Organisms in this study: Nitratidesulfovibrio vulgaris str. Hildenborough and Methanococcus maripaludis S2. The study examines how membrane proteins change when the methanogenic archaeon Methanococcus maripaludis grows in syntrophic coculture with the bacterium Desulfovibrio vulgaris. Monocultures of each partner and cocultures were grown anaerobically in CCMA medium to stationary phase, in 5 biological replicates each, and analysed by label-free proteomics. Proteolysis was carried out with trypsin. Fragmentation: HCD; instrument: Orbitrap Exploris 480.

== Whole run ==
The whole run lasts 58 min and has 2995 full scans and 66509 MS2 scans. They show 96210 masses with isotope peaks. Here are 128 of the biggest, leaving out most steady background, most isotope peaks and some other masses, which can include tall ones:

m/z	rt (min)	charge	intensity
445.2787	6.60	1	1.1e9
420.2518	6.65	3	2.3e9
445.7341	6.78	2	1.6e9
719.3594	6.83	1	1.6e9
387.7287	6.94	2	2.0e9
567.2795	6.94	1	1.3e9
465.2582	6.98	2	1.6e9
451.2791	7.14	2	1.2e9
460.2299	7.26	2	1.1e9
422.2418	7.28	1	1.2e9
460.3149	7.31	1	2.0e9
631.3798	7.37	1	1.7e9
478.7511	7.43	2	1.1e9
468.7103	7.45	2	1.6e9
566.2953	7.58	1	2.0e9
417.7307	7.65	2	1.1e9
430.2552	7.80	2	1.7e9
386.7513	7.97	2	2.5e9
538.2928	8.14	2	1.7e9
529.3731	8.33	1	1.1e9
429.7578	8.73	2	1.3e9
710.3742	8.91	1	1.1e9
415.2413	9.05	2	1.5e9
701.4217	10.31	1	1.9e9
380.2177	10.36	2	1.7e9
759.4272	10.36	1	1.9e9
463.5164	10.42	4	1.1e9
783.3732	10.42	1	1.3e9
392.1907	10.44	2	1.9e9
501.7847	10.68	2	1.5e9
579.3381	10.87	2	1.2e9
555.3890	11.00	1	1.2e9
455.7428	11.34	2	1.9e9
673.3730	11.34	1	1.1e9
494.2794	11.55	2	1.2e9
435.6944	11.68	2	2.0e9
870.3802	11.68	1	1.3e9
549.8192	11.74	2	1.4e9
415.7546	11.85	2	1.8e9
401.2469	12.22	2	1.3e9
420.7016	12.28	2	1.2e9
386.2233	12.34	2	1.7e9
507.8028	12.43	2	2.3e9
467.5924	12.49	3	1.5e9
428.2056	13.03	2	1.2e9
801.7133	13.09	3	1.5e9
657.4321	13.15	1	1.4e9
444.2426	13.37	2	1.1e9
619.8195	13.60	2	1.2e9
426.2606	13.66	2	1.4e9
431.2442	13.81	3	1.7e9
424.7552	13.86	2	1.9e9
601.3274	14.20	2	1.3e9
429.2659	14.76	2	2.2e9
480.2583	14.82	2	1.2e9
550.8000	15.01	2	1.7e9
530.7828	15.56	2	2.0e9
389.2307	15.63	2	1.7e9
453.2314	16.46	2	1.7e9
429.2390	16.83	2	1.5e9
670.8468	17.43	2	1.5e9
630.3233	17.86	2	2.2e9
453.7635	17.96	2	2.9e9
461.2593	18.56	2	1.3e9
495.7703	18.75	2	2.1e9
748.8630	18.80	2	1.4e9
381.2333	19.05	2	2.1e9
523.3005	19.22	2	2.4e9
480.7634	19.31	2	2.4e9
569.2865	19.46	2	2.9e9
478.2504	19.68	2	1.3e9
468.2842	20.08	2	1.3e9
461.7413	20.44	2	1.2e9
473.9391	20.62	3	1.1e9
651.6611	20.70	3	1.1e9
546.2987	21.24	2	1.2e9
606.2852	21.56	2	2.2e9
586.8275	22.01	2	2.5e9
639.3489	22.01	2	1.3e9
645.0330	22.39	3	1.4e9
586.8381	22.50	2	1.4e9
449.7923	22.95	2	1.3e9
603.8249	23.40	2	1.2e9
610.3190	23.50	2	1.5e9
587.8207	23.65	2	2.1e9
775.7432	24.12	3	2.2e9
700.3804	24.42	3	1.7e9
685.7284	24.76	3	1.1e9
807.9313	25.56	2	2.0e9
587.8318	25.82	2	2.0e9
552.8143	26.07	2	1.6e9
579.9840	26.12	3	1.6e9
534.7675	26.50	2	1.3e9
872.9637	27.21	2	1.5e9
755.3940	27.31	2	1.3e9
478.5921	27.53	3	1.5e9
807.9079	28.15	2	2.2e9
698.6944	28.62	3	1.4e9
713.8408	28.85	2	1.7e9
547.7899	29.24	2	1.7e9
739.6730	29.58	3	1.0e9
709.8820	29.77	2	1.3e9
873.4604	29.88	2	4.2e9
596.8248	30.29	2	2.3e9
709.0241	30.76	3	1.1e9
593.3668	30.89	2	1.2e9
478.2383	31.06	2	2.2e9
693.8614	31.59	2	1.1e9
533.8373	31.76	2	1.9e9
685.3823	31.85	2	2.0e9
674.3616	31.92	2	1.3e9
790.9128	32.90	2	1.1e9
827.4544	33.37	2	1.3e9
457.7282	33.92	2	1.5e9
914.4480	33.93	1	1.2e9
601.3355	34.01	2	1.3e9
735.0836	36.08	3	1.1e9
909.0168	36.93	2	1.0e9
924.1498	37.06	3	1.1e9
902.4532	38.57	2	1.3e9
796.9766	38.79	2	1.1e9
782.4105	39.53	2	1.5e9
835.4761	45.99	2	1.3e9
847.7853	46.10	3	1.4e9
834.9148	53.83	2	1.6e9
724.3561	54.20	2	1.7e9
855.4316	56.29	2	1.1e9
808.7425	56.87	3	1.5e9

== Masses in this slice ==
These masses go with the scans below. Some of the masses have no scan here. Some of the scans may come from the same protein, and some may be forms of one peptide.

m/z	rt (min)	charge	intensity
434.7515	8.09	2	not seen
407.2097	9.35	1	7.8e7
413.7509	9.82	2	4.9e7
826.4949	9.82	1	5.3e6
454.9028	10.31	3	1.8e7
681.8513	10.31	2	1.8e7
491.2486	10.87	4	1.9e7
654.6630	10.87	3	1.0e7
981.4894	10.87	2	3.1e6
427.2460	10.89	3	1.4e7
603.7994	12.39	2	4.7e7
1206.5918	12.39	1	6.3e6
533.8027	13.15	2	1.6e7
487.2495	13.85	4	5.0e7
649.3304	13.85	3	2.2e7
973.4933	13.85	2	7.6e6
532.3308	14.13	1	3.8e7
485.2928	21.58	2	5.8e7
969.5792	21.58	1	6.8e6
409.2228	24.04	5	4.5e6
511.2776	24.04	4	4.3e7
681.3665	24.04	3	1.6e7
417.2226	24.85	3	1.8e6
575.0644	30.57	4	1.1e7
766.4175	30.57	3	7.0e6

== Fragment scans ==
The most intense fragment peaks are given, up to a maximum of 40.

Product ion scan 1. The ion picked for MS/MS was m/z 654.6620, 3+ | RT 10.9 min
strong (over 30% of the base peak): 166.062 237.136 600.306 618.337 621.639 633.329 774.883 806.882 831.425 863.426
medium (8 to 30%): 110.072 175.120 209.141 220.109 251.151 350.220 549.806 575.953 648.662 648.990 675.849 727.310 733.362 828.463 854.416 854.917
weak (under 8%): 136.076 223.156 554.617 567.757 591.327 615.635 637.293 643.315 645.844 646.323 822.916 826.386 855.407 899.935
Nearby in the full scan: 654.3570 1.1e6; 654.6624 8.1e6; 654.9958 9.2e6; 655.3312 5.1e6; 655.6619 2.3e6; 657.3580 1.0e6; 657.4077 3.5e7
Assigned peaks: 831.425 y16-CH4SO++, 863.426 y16++, 618.337 y12++, 237.136 b2, 621.639 y17+++, 633.329 prec-CH4SO+++, 774.883 y15-CH4SO++, 806.882 y15++, 350.220 b3, 675.849 y13++, 733.362 y14++, 209.141 a2, 110.072 imm. H, 828.463 y8, 648.990 prec-NH3+++, 549.806 y11++, 648.662 prec-H2O+++, 175.120 y1, 854.917 y16-NH3++, 727.310 b6, 575.953 y16+++, 251.151 internal HL, 854.416 y16-H2O++, 567.757 b10++, 223.156 internal HL-CO
Peptide candidates:
* VHLM(ox)DDHGGRPEVVAASR (confidence 0.90)

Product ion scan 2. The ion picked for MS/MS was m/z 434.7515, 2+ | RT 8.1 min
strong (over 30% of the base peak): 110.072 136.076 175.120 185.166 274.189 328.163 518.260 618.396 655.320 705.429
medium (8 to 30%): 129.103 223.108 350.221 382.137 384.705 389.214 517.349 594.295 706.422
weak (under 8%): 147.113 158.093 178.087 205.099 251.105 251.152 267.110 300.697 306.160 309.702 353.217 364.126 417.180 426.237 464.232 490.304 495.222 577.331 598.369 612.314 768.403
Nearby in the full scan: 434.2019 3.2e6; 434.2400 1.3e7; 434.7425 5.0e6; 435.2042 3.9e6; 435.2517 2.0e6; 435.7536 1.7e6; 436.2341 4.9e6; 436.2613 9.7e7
Assigned peaks: 136.076 imm. Y, 705.429 y6, 618.396 y5, 223.108 a2, 129.103 y1-H2O, 517.349 y4, 251.105 b2, 353.217 y6++, 147.113 y1, 426.237 prec-NH3++, 309.702 y5++, 300.697 y5-H2O++
Peptide candidates:
* YSTTLRK (confidence 0.95)

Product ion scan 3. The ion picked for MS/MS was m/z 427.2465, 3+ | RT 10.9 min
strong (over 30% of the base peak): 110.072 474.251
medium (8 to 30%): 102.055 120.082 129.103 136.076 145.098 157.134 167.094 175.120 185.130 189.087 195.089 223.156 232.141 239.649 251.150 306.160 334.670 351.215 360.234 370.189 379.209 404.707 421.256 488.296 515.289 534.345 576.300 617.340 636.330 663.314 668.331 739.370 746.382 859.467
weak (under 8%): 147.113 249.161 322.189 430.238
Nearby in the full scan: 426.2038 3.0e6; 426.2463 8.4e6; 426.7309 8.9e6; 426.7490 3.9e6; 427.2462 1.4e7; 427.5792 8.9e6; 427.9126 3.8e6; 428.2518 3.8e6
Assigned peaks: 110.072 imm. H, 421.256 b4, 102.055 imm. E, 175.120 y1, 746.382 y6, 617.340 y5, 251.150 b2, 223.156 a2, 859.467 y7, 515.289 y9++, 534.345 b5, 488.296 y4, 232.141 y2, 360.234 y3, 322.189 b3, 430.238 y7++
Peptide candidates:
* HLAVLEEQKGR (confidence 0.99)

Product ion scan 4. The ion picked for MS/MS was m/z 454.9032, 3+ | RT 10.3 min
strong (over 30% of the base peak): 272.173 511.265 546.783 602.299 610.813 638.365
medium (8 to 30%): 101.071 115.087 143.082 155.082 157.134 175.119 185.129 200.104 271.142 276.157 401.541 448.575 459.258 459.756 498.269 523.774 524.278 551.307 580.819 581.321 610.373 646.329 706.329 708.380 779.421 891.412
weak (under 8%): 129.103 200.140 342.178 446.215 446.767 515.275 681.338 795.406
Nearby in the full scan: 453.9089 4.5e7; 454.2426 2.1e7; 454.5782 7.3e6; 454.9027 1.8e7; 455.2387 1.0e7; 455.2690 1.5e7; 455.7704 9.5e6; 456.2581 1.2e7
Assigned peaks: 546.783 y10++, 511.265 y9++, 610.813 y11++, 602.299 y11-NH3++, 115.087 a2, 276.157 y4++, 101.071 imm. Q, 143.082 b2, 175.119 y1, 551.307 y4, 157.134 internal AI-CO, 271.142 b3, 185.129 internal AI, 646.329 y12++, 200.104 internal AQ, 706.329 y6-NH3, 891.412 y8-NH3, 342.178 b4
Peptide candidates:
* AAQAIGQGDYGRR (confidence 0.99)

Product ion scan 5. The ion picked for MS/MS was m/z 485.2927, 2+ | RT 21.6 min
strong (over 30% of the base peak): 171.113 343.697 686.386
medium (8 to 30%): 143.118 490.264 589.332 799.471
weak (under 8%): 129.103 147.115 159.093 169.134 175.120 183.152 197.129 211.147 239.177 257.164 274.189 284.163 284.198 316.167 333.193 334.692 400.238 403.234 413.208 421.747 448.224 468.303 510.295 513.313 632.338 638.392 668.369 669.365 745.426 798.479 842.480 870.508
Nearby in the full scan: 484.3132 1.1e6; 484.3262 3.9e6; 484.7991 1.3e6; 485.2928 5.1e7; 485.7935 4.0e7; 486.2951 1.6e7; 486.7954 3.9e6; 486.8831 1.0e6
Assigned peaks: 686.386 y6, 343.697 y6++, 171.113 b2, 490.264 y4, 589.332 y5, 799.471 y7, 143.118 a2, 870.508 y8, 400.238 y7++, 274.189 y2, 169.134 internal PV-CO, 284.198 b3, 197.129 internal PV, 175.120 y1, 669.365 y6-NH3, 211.147 internal LP, 413.208 internal PVSE, 183.152 internal LP-CO, 668.369 y6-H2O, 257.164 y2-NH3, 284.163 internal PVS, 334.692 y6-H2O++, 403.234 y3
Peptide candidates:
* VALPVSEVR (confidence 0.99)
Another precursor seems to contribute: KPLAIDWK, charge 2, m/z 485.79; its peaks: 147.115 y1, 333.193 y2, 448.224 y3, 638.392 b6, 745.426 y6, 842.480 y7

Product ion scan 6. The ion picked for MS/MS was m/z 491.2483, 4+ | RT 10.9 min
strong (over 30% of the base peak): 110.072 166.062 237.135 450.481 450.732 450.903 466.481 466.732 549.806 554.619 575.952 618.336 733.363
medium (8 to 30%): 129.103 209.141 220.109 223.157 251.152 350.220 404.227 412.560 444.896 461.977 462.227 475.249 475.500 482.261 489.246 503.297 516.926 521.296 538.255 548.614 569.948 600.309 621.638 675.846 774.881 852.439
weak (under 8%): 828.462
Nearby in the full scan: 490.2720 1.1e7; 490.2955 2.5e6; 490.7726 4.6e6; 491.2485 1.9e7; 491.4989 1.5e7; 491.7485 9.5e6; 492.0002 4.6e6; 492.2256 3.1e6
Same neutral mass as scan 1, at another charge and at about the same time. Shared peaks include scan 1's b3, y8, y11++, y12++, y13++, y14++, y16+++ and y17+++.
Assigned peaks: 549.806 y11++, 575.952 y16+++, 466.481 y17++++, 466.732 y17++++ 13C, 237.135 b2, 450.903 y13+++, 110.072 imm. H, 733.363 y14++, 618.336 y12++, 412.560 y12+++, 621.638 y17+++, 538.255 y15+++, 404.227 y4, 475.249 prec-CH4SO++++, 475.500 prec-CH4SO++++ 13C, 209.141 a2, 521.296 y10++, 675.846 y13++, 503.297 y5, 251.152 internal HL, 489.246 y14+++, 223.157 internal HL-CO, 350.220 b3, 828.462 y8
Peptide candidates:
* VHLM(ox)DDHGGRPEVVAASR (confidence 0.99)

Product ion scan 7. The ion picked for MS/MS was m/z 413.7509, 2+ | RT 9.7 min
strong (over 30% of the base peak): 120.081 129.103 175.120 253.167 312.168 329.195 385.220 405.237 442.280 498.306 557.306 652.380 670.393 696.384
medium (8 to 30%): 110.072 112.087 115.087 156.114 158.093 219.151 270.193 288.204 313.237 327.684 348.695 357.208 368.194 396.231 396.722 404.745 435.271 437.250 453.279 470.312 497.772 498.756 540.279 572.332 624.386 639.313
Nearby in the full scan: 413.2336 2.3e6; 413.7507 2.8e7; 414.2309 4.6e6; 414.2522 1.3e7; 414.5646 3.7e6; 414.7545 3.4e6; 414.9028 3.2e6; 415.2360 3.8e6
Assigned peaks: 557.306 y5, 442.280 y4, 385.220 b3, 498.306 b4, 175.120 y1, 329.195 y3, 405.237 prec-NH3++, 652.380 b6, 696.384 y6-NH3, 312.168 y3-NH3, 253.167 b2-NH3, 368.194 b3-NH3, 357.208 y6++, 348.695 y6-NH3++, 158.093 y1-NH3, 112.087 imm. R-NH3, 270.193 b2, 470.312 a4, 624.386 a6, 540.279 y5-NH3, 404.745 prec-H2O++
Peptide candidates:
* IRDIPGR (confidence 0.99)

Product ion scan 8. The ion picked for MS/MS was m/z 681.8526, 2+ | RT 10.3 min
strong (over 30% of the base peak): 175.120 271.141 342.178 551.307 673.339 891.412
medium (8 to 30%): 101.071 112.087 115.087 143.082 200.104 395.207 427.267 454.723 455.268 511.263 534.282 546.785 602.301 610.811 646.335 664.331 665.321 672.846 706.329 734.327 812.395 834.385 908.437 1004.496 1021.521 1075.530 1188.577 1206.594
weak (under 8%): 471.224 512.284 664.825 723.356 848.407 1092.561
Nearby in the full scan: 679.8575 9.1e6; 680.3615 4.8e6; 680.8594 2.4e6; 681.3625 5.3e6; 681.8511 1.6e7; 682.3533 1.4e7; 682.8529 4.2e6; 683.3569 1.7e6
The same neutral mass as scan 4, in a different charge state and at about the same time. Recurring here: that scan's b3, b4, y1, y4, y9++, y10++, y11++ and y12++.
Assigned peaks: 551.307 y4, 342.178 b4, 891.412 y8-NH3, 271.141 b3, 175.120 y1, 673.339 prec-NH3++, 908.437 y8, 101.071 imm. Q, 1004.496 y9-NH3, 455.268 b5, 672.846 prec-H2O++, 1075.530 y10-NH3, 610.811 y11++, 812.395 b9, 706.329 y6-NH3, 1188.577 b12, 143.082 b2, 534.282 y4-NH3, 112.087 imm. R-NH3, 602.301 y11-NH3++, 454.723 y8++, 511.263 y9++, 200.104 internal AQ, 1021.521 y9, 546.785 y10++, 646.335 y12++, 427.267 a5, 834.385 y7-NH3, 115.087 a2, 512.284 b6, 723.356 y6, 1092.561 y10
Peptide candidates:
* AAQAIGQGDYGRR (confidence 0.99)

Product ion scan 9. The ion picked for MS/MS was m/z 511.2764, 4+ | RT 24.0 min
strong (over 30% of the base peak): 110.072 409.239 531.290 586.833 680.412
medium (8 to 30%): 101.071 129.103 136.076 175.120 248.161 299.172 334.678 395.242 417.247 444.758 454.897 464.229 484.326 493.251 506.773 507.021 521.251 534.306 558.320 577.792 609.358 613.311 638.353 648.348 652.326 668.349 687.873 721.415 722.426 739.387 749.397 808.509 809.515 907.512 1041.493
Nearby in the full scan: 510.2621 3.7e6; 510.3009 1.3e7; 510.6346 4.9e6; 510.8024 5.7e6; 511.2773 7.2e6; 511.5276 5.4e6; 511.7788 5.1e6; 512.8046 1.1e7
Assigned peaks: 110.072 imm. H, 680.412 b6, 531.290 y4, 586.833 b11++, 409.239 b7++, 444.758 b8++, 521.251 y9++, 613.311 y11++, 507.021 prec-NH3++++, 668.349 y5, 175.120 y1, 687.873 b13++, 577.792 y10++, 739.387 y6, 334.678 y5++, 417.247 y3, 506.773 prec-H2O++++, 454.897 y12+++, 558.320 b10++, 299.172 internal AIN, 1041.493 y9, 464.229 y8++, 638.353 y17+++
Peptide candidates:
* ELRPLAHAINGMAHNIER (confidence 0.99)

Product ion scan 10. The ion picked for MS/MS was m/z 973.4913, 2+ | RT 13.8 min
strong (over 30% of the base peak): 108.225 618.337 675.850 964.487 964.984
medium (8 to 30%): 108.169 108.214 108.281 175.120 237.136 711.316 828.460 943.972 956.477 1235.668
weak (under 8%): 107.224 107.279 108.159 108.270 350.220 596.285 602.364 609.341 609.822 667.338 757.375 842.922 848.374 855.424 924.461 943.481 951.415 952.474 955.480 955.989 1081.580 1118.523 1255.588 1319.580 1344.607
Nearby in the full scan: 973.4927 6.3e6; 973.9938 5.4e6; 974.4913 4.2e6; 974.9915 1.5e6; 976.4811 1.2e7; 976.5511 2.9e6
Relative to scan 6, the neutral mass is about 16.00 Da lighter. Shared peaks include that scan's b2, b3, y8, y12++ and y13++.
Assigned peaks: 618.337 y12++, 964.984 prec-NH3++, 964.487 prec-H2O++, 675.850 y13++, 711.316 b6, 1235.668 y12, 828.460 y8, 237.136 b2, 175.120 y1, 350.220 b3, 1118.523 b10, 602.364 y6, 596.285 b5, 1081.580 y11-NH3, 855.424 y16++, 1344.607 b12, 609.822 y12-NH3++, 848.374 b7, 842.922 b16++, 667.338 y13-NH3++
Peptide candidates:
* VHLMDDHGGRPEVVAASR (confidence 0.99)

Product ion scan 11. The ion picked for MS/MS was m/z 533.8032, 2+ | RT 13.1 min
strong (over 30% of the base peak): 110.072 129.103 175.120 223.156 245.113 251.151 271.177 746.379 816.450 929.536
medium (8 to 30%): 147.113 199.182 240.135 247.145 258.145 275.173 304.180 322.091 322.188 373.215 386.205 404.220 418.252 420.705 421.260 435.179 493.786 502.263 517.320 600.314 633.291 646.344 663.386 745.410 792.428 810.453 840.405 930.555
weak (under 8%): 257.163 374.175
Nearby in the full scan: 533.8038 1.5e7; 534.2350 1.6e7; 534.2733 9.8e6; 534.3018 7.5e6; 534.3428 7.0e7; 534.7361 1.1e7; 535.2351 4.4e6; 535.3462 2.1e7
Compared with scan 3, the neutral mass is about 213.13 Da lighter. Shared peaks include that scan's b2, b3 and b4. Moved by the same mass: scan 3's y3 to 147.113 (y1 here), y4 to 275.173 (y2 here), y5 to 404.220 (y3 here), y7 to 646.344 (y5 here).
Assigned peaks: 129.103 y1-H2O, 816.450 y7, 110.072 imm. H, 251.151 b2, 223.156 a2, 929.536 y8, 258.145 y2-NH3, 663.386 b6, 646.344 y5, 745.410 y6, 322.188 b3, 792.428 b7, 275.173 y2, 147.113 y1, 421.260 b4, 373.215 y6++, 304.180 b3-H2O, 386.205 y3-H2O, 404.220 y3, 257.163 y2-H2O
Peptide candidates:
* HLAVLEEQK (confidence 0.99)

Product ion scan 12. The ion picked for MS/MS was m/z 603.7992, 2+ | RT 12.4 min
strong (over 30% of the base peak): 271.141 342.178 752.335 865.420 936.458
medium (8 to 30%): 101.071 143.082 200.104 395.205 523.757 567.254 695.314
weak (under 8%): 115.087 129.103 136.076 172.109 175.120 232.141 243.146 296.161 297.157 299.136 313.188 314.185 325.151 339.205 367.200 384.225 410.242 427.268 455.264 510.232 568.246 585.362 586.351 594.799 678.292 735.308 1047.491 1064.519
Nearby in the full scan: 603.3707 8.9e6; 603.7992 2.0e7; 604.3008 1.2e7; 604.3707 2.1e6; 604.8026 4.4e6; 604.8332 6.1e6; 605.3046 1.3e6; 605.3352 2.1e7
Compared with scan 4, the neutral mass is about 156.10 Da lighter. Recurring here: scan 4's b2, b3, b4 and y1. Moved by the same mass: scan 4's y4 to 395.205 (y3 here).
Assigned peaks: 752.335 y7, 865.420 y8, 936.458 y9, 342.178 b4, 271.141 b3, 101.071 imm. Q, 395.205 y3, 567.254 y5, 523.757 y10-H2O++, 695.314 y6, 200.104 internal AQ, 143.082 b2, 115.087 a2, 735.308 y7-NH3, 175.120 y1, 455.264 b5, 427.268 a5, 314.185 a4, 1064.519 y10, 1047.491 y10-NH3, 313.188 internal QAI, 172.109 internal AQ-CO, 510.232 y4, 384.225 internal AQAI, 232.141 y2, 678.292 y6-NH3, 325.151 b4-NH3, 243.146 a3, 594.799 prec-H2O++, 136.076 imm. Y
Peptide candidates:
* AAQAIGQGDYGR (confidence 0.99)

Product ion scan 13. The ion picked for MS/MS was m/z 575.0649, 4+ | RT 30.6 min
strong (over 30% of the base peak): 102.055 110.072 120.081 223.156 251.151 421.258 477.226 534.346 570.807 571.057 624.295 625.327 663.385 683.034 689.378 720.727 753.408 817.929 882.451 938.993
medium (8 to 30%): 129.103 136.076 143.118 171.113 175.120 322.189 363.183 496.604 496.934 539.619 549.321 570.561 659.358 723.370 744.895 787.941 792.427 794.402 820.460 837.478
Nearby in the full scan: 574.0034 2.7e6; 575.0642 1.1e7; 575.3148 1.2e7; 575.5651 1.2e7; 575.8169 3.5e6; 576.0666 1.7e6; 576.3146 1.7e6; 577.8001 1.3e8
Against scan 3, this peptide measures about 1017.51 Da heavier. Recurring here: that scan's b2, b3, b4, b5 and y1. Shifted by that mass, divided by the ion's charge: that scan's y7++ to 938.993 (y16++ here).
Assigned peaks: 110.072 imm. H, 625.327 y11++, 624.295 y5, 689.378 y12++, 251.151 b2, 683.034 y18+++, 817.929 y14++, 753.408 y13++, 938.993 y16++, 223.156 a2, 882.451 y15++, 477.226 y4, 421.258 b4, 663.385 b6, 534.346 b5, 102.055 imm. E, 571.057 prec-NH3++++ 13C, 120.081 imm. F, 570.807 prec-NH3++++, 720.727 y19+++, 787.941 b14++, 792.427 b7, 175.120 y1, 322.189 b3, 143.118 internal AV-CO, 363.183 y3, 659.358 y17+++, 723.370 y6, 794.402 y7, 837.478 b15++, 744.895 y13-NH3++, 171.113 internal AV, 570.561 prec-H2O++++
Peptide candidates:
* HLAVLEEQKGRLEAVFNGMR (confidence 0.99)

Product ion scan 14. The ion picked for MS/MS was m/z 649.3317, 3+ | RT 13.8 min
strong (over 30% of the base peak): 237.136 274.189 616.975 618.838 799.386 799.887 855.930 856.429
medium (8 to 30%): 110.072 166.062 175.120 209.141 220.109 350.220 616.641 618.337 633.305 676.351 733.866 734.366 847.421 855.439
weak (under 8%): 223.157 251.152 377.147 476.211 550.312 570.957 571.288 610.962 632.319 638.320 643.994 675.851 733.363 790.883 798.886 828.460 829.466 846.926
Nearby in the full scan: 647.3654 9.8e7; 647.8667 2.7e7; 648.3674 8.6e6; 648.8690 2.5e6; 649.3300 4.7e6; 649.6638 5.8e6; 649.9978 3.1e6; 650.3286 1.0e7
The same neutral mass as scan 10, at another charge and at about the same time. Recurring here: scan 10's b2, b3, y1, y8, y12++ and y13++.
Assigned peaks: 237.136 b2, 618.337 y12++, 350.220 b3, 110.072 imm. H, 175.120 y1, 209.141 a2, 798.886 y15++, 829.466 y8 13C, 828.460 y8, 675.851 y13++, 733.363 y14++
Peptide candidates:
* VHLMDDHGGRPEVVAASR (confidence 0.90)

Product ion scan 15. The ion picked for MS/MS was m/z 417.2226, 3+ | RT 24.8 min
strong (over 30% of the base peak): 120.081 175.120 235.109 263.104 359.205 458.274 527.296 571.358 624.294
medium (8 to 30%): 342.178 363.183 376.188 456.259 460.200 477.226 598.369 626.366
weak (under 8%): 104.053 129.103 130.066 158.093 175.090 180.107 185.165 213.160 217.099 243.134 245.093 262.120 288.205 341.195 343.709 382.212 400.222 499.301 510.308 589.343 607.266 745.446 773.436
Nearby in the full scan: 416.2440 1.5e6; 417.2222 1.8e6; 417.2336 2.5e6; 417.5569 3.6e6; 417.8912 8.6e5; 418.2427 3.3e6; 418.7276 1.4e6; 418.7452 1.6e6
Compared with scan 13, this peptide measures about 1047.58 Da lighter. The peaks in common include that scan's y1, y3, y4 and y5.
Assigned peaks: 120.081 imm. F, 527.296 b5, 175.120 y1, 624.294 y5, 477.226 y4, 626.366 b6, 598.369 a6, 456.259 b4, 363.183 y3, 460.200 y4-NH3, 607.266 y5-NH3, 499.301 a5, 158.093 y1-NH3, 104.053 imm. M, 773.436 b7
Peptide candidates:
* GRLEAVFNGMR (confidence 0.99)
Another precursor seems to contribute: DFLVPSR, charge 2, m/z 417.23; its peaks: 263.104 b2, 359.205 y3, 376.188 b3, 458.274 y4, 571.358 y5

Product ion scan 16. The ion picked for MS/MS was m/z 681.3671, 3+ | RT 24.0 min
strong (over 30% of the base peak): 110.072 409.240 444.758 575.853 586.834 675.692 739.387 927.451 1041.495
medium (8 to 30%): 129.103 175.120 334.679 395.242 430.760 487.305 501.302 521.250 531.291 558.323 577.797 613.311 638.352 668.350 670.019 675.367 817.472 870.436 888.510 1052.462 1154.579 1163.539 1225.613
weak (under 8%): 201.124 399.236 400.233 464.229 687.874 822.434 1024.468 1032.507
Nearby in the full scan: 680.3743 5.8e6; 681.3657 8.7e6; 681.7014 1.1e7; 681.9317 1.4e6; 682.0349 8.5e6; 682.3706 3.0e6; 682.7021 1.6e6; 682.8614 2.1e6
The same neutral mass as scan 9, at another charge and at about the same time. Shared peaks include that scan's y5++, y6, y8++, y9, y9++, y10++, y11++ and y17+++.
Assigned peaks: 409.240 b7++, 444.758 b8++, 1041.495 y9, 110.072 imm. H, 675.692 prec-NH3+++, 927.451 y8, 739.387 y6, 586.834 b11++, 668.350 y5, 1154.579 y10, 817.472 b7, 175.120 y1, 558.323 b10++, 501.302 b9++, 531.291 y4, 638.352 y17+++, 675.367 prec-H2O+++, 870.436 y7, 888.510 b8, 613.311 y11++, 521.250 y9++, 334.679 y5++, 1225.613 y11, 577.797 y10++, 399.236 b3, 687.874 b13++, 822.434 y15++, 400.233 b7-H2O++, 1024.468 y9-NH3, 464.229 y8++
Peptide candidates:
* ELRPLAHAINGMAHNIER (confidence 0.99)

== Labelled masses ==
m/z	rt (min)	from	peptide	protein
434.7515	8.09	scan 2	YSTTLRK	histidine kinase (Q72G47)
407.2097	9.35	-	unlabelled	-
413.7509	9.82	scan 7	IRDIPGR	histidine kinase (Q72G47)
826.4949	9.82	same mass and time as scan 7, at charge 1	IRDIPGR	histidine kinase (Q72G47)
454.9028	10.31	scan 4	AAQAIGQGDYGRR	histidine kinase (Q72G47)
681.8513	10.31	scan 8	AAQAIGQGDYGRR	histidine kinase (Q72G47)
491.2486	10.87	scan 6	VHLM(ox)DDHGGRPEVVAASR	histidine kinase (Q72G47)
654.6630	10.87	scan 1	VHLM(ox)DDHGGRPEVVAASR	histidine kinase (Q72G47)
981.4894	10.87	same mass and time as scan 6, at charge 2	VHLM(ox)DDHGGRPEVVAASR	histidine kinase (Q72G47)
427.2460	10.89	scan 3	HLAVLEEQKGR	histidine kinase (Q72G47)
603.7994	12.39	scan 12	AAQAIGQGDYGR	histidine kinase (Q72G47)
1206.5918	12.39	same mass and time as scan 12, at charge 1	AAQAIGQGDYGR	histidine kinase (Q72G47)
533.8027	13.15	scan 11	HLAVLEEQK	histidine kinase (Q72G47)
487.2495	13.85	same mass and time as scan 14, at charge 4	VHLMDDHGGRPEVVAASR	histidine kinase (Q72G47)
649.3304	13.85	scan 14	VHLMDDHGGRPEVVAASR	histidine kinase (Q72G47)
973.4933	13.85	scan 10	VHLMDDHGGRPEVVAASR	histidine kinase (Q72G47)
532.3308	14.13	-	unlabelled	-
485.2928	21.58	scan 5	VALPVSEVR	histidine kinase (Q72G47)
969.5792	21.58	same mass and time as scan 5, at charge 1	VALPVSEVR	histidine kinase (Q72G47)
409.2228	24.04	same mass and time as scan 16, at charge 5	ELRPLAHAINGMAHNIER	histidine kinase (Q72G47)
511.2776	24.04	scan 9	ELRPLAHAINGMAHNIER	histidine kinase (Q72G47)
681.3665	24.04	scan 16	ELRPLAHAINGMAHNIER	histidine kinase (Q72G47)
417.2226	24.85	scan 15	GRLEAVFNGMR	histidine kinase (Q72G47)
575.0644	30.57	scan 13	HLAVLEEQKGRLEAVFNGMR	histidine kinase (Q72G47)
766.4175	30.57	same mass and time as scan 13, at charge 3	HLAVLEEQKGRLEAVFNGMR	histidine kinase (Q72G47)

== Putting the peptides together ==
- Scans 1, 2, 3, 4, 5, 6, 7, 8, 9, 10, 11, 12, 13, 14, 15 and 16: 11 peptides of histidine kinase (DVU_0013, Q72G47, Nitratidesulfovibrio vulgaris). These scans cover residues 104-121, 130-136, 158-166 and 208-265 of its 602 residues.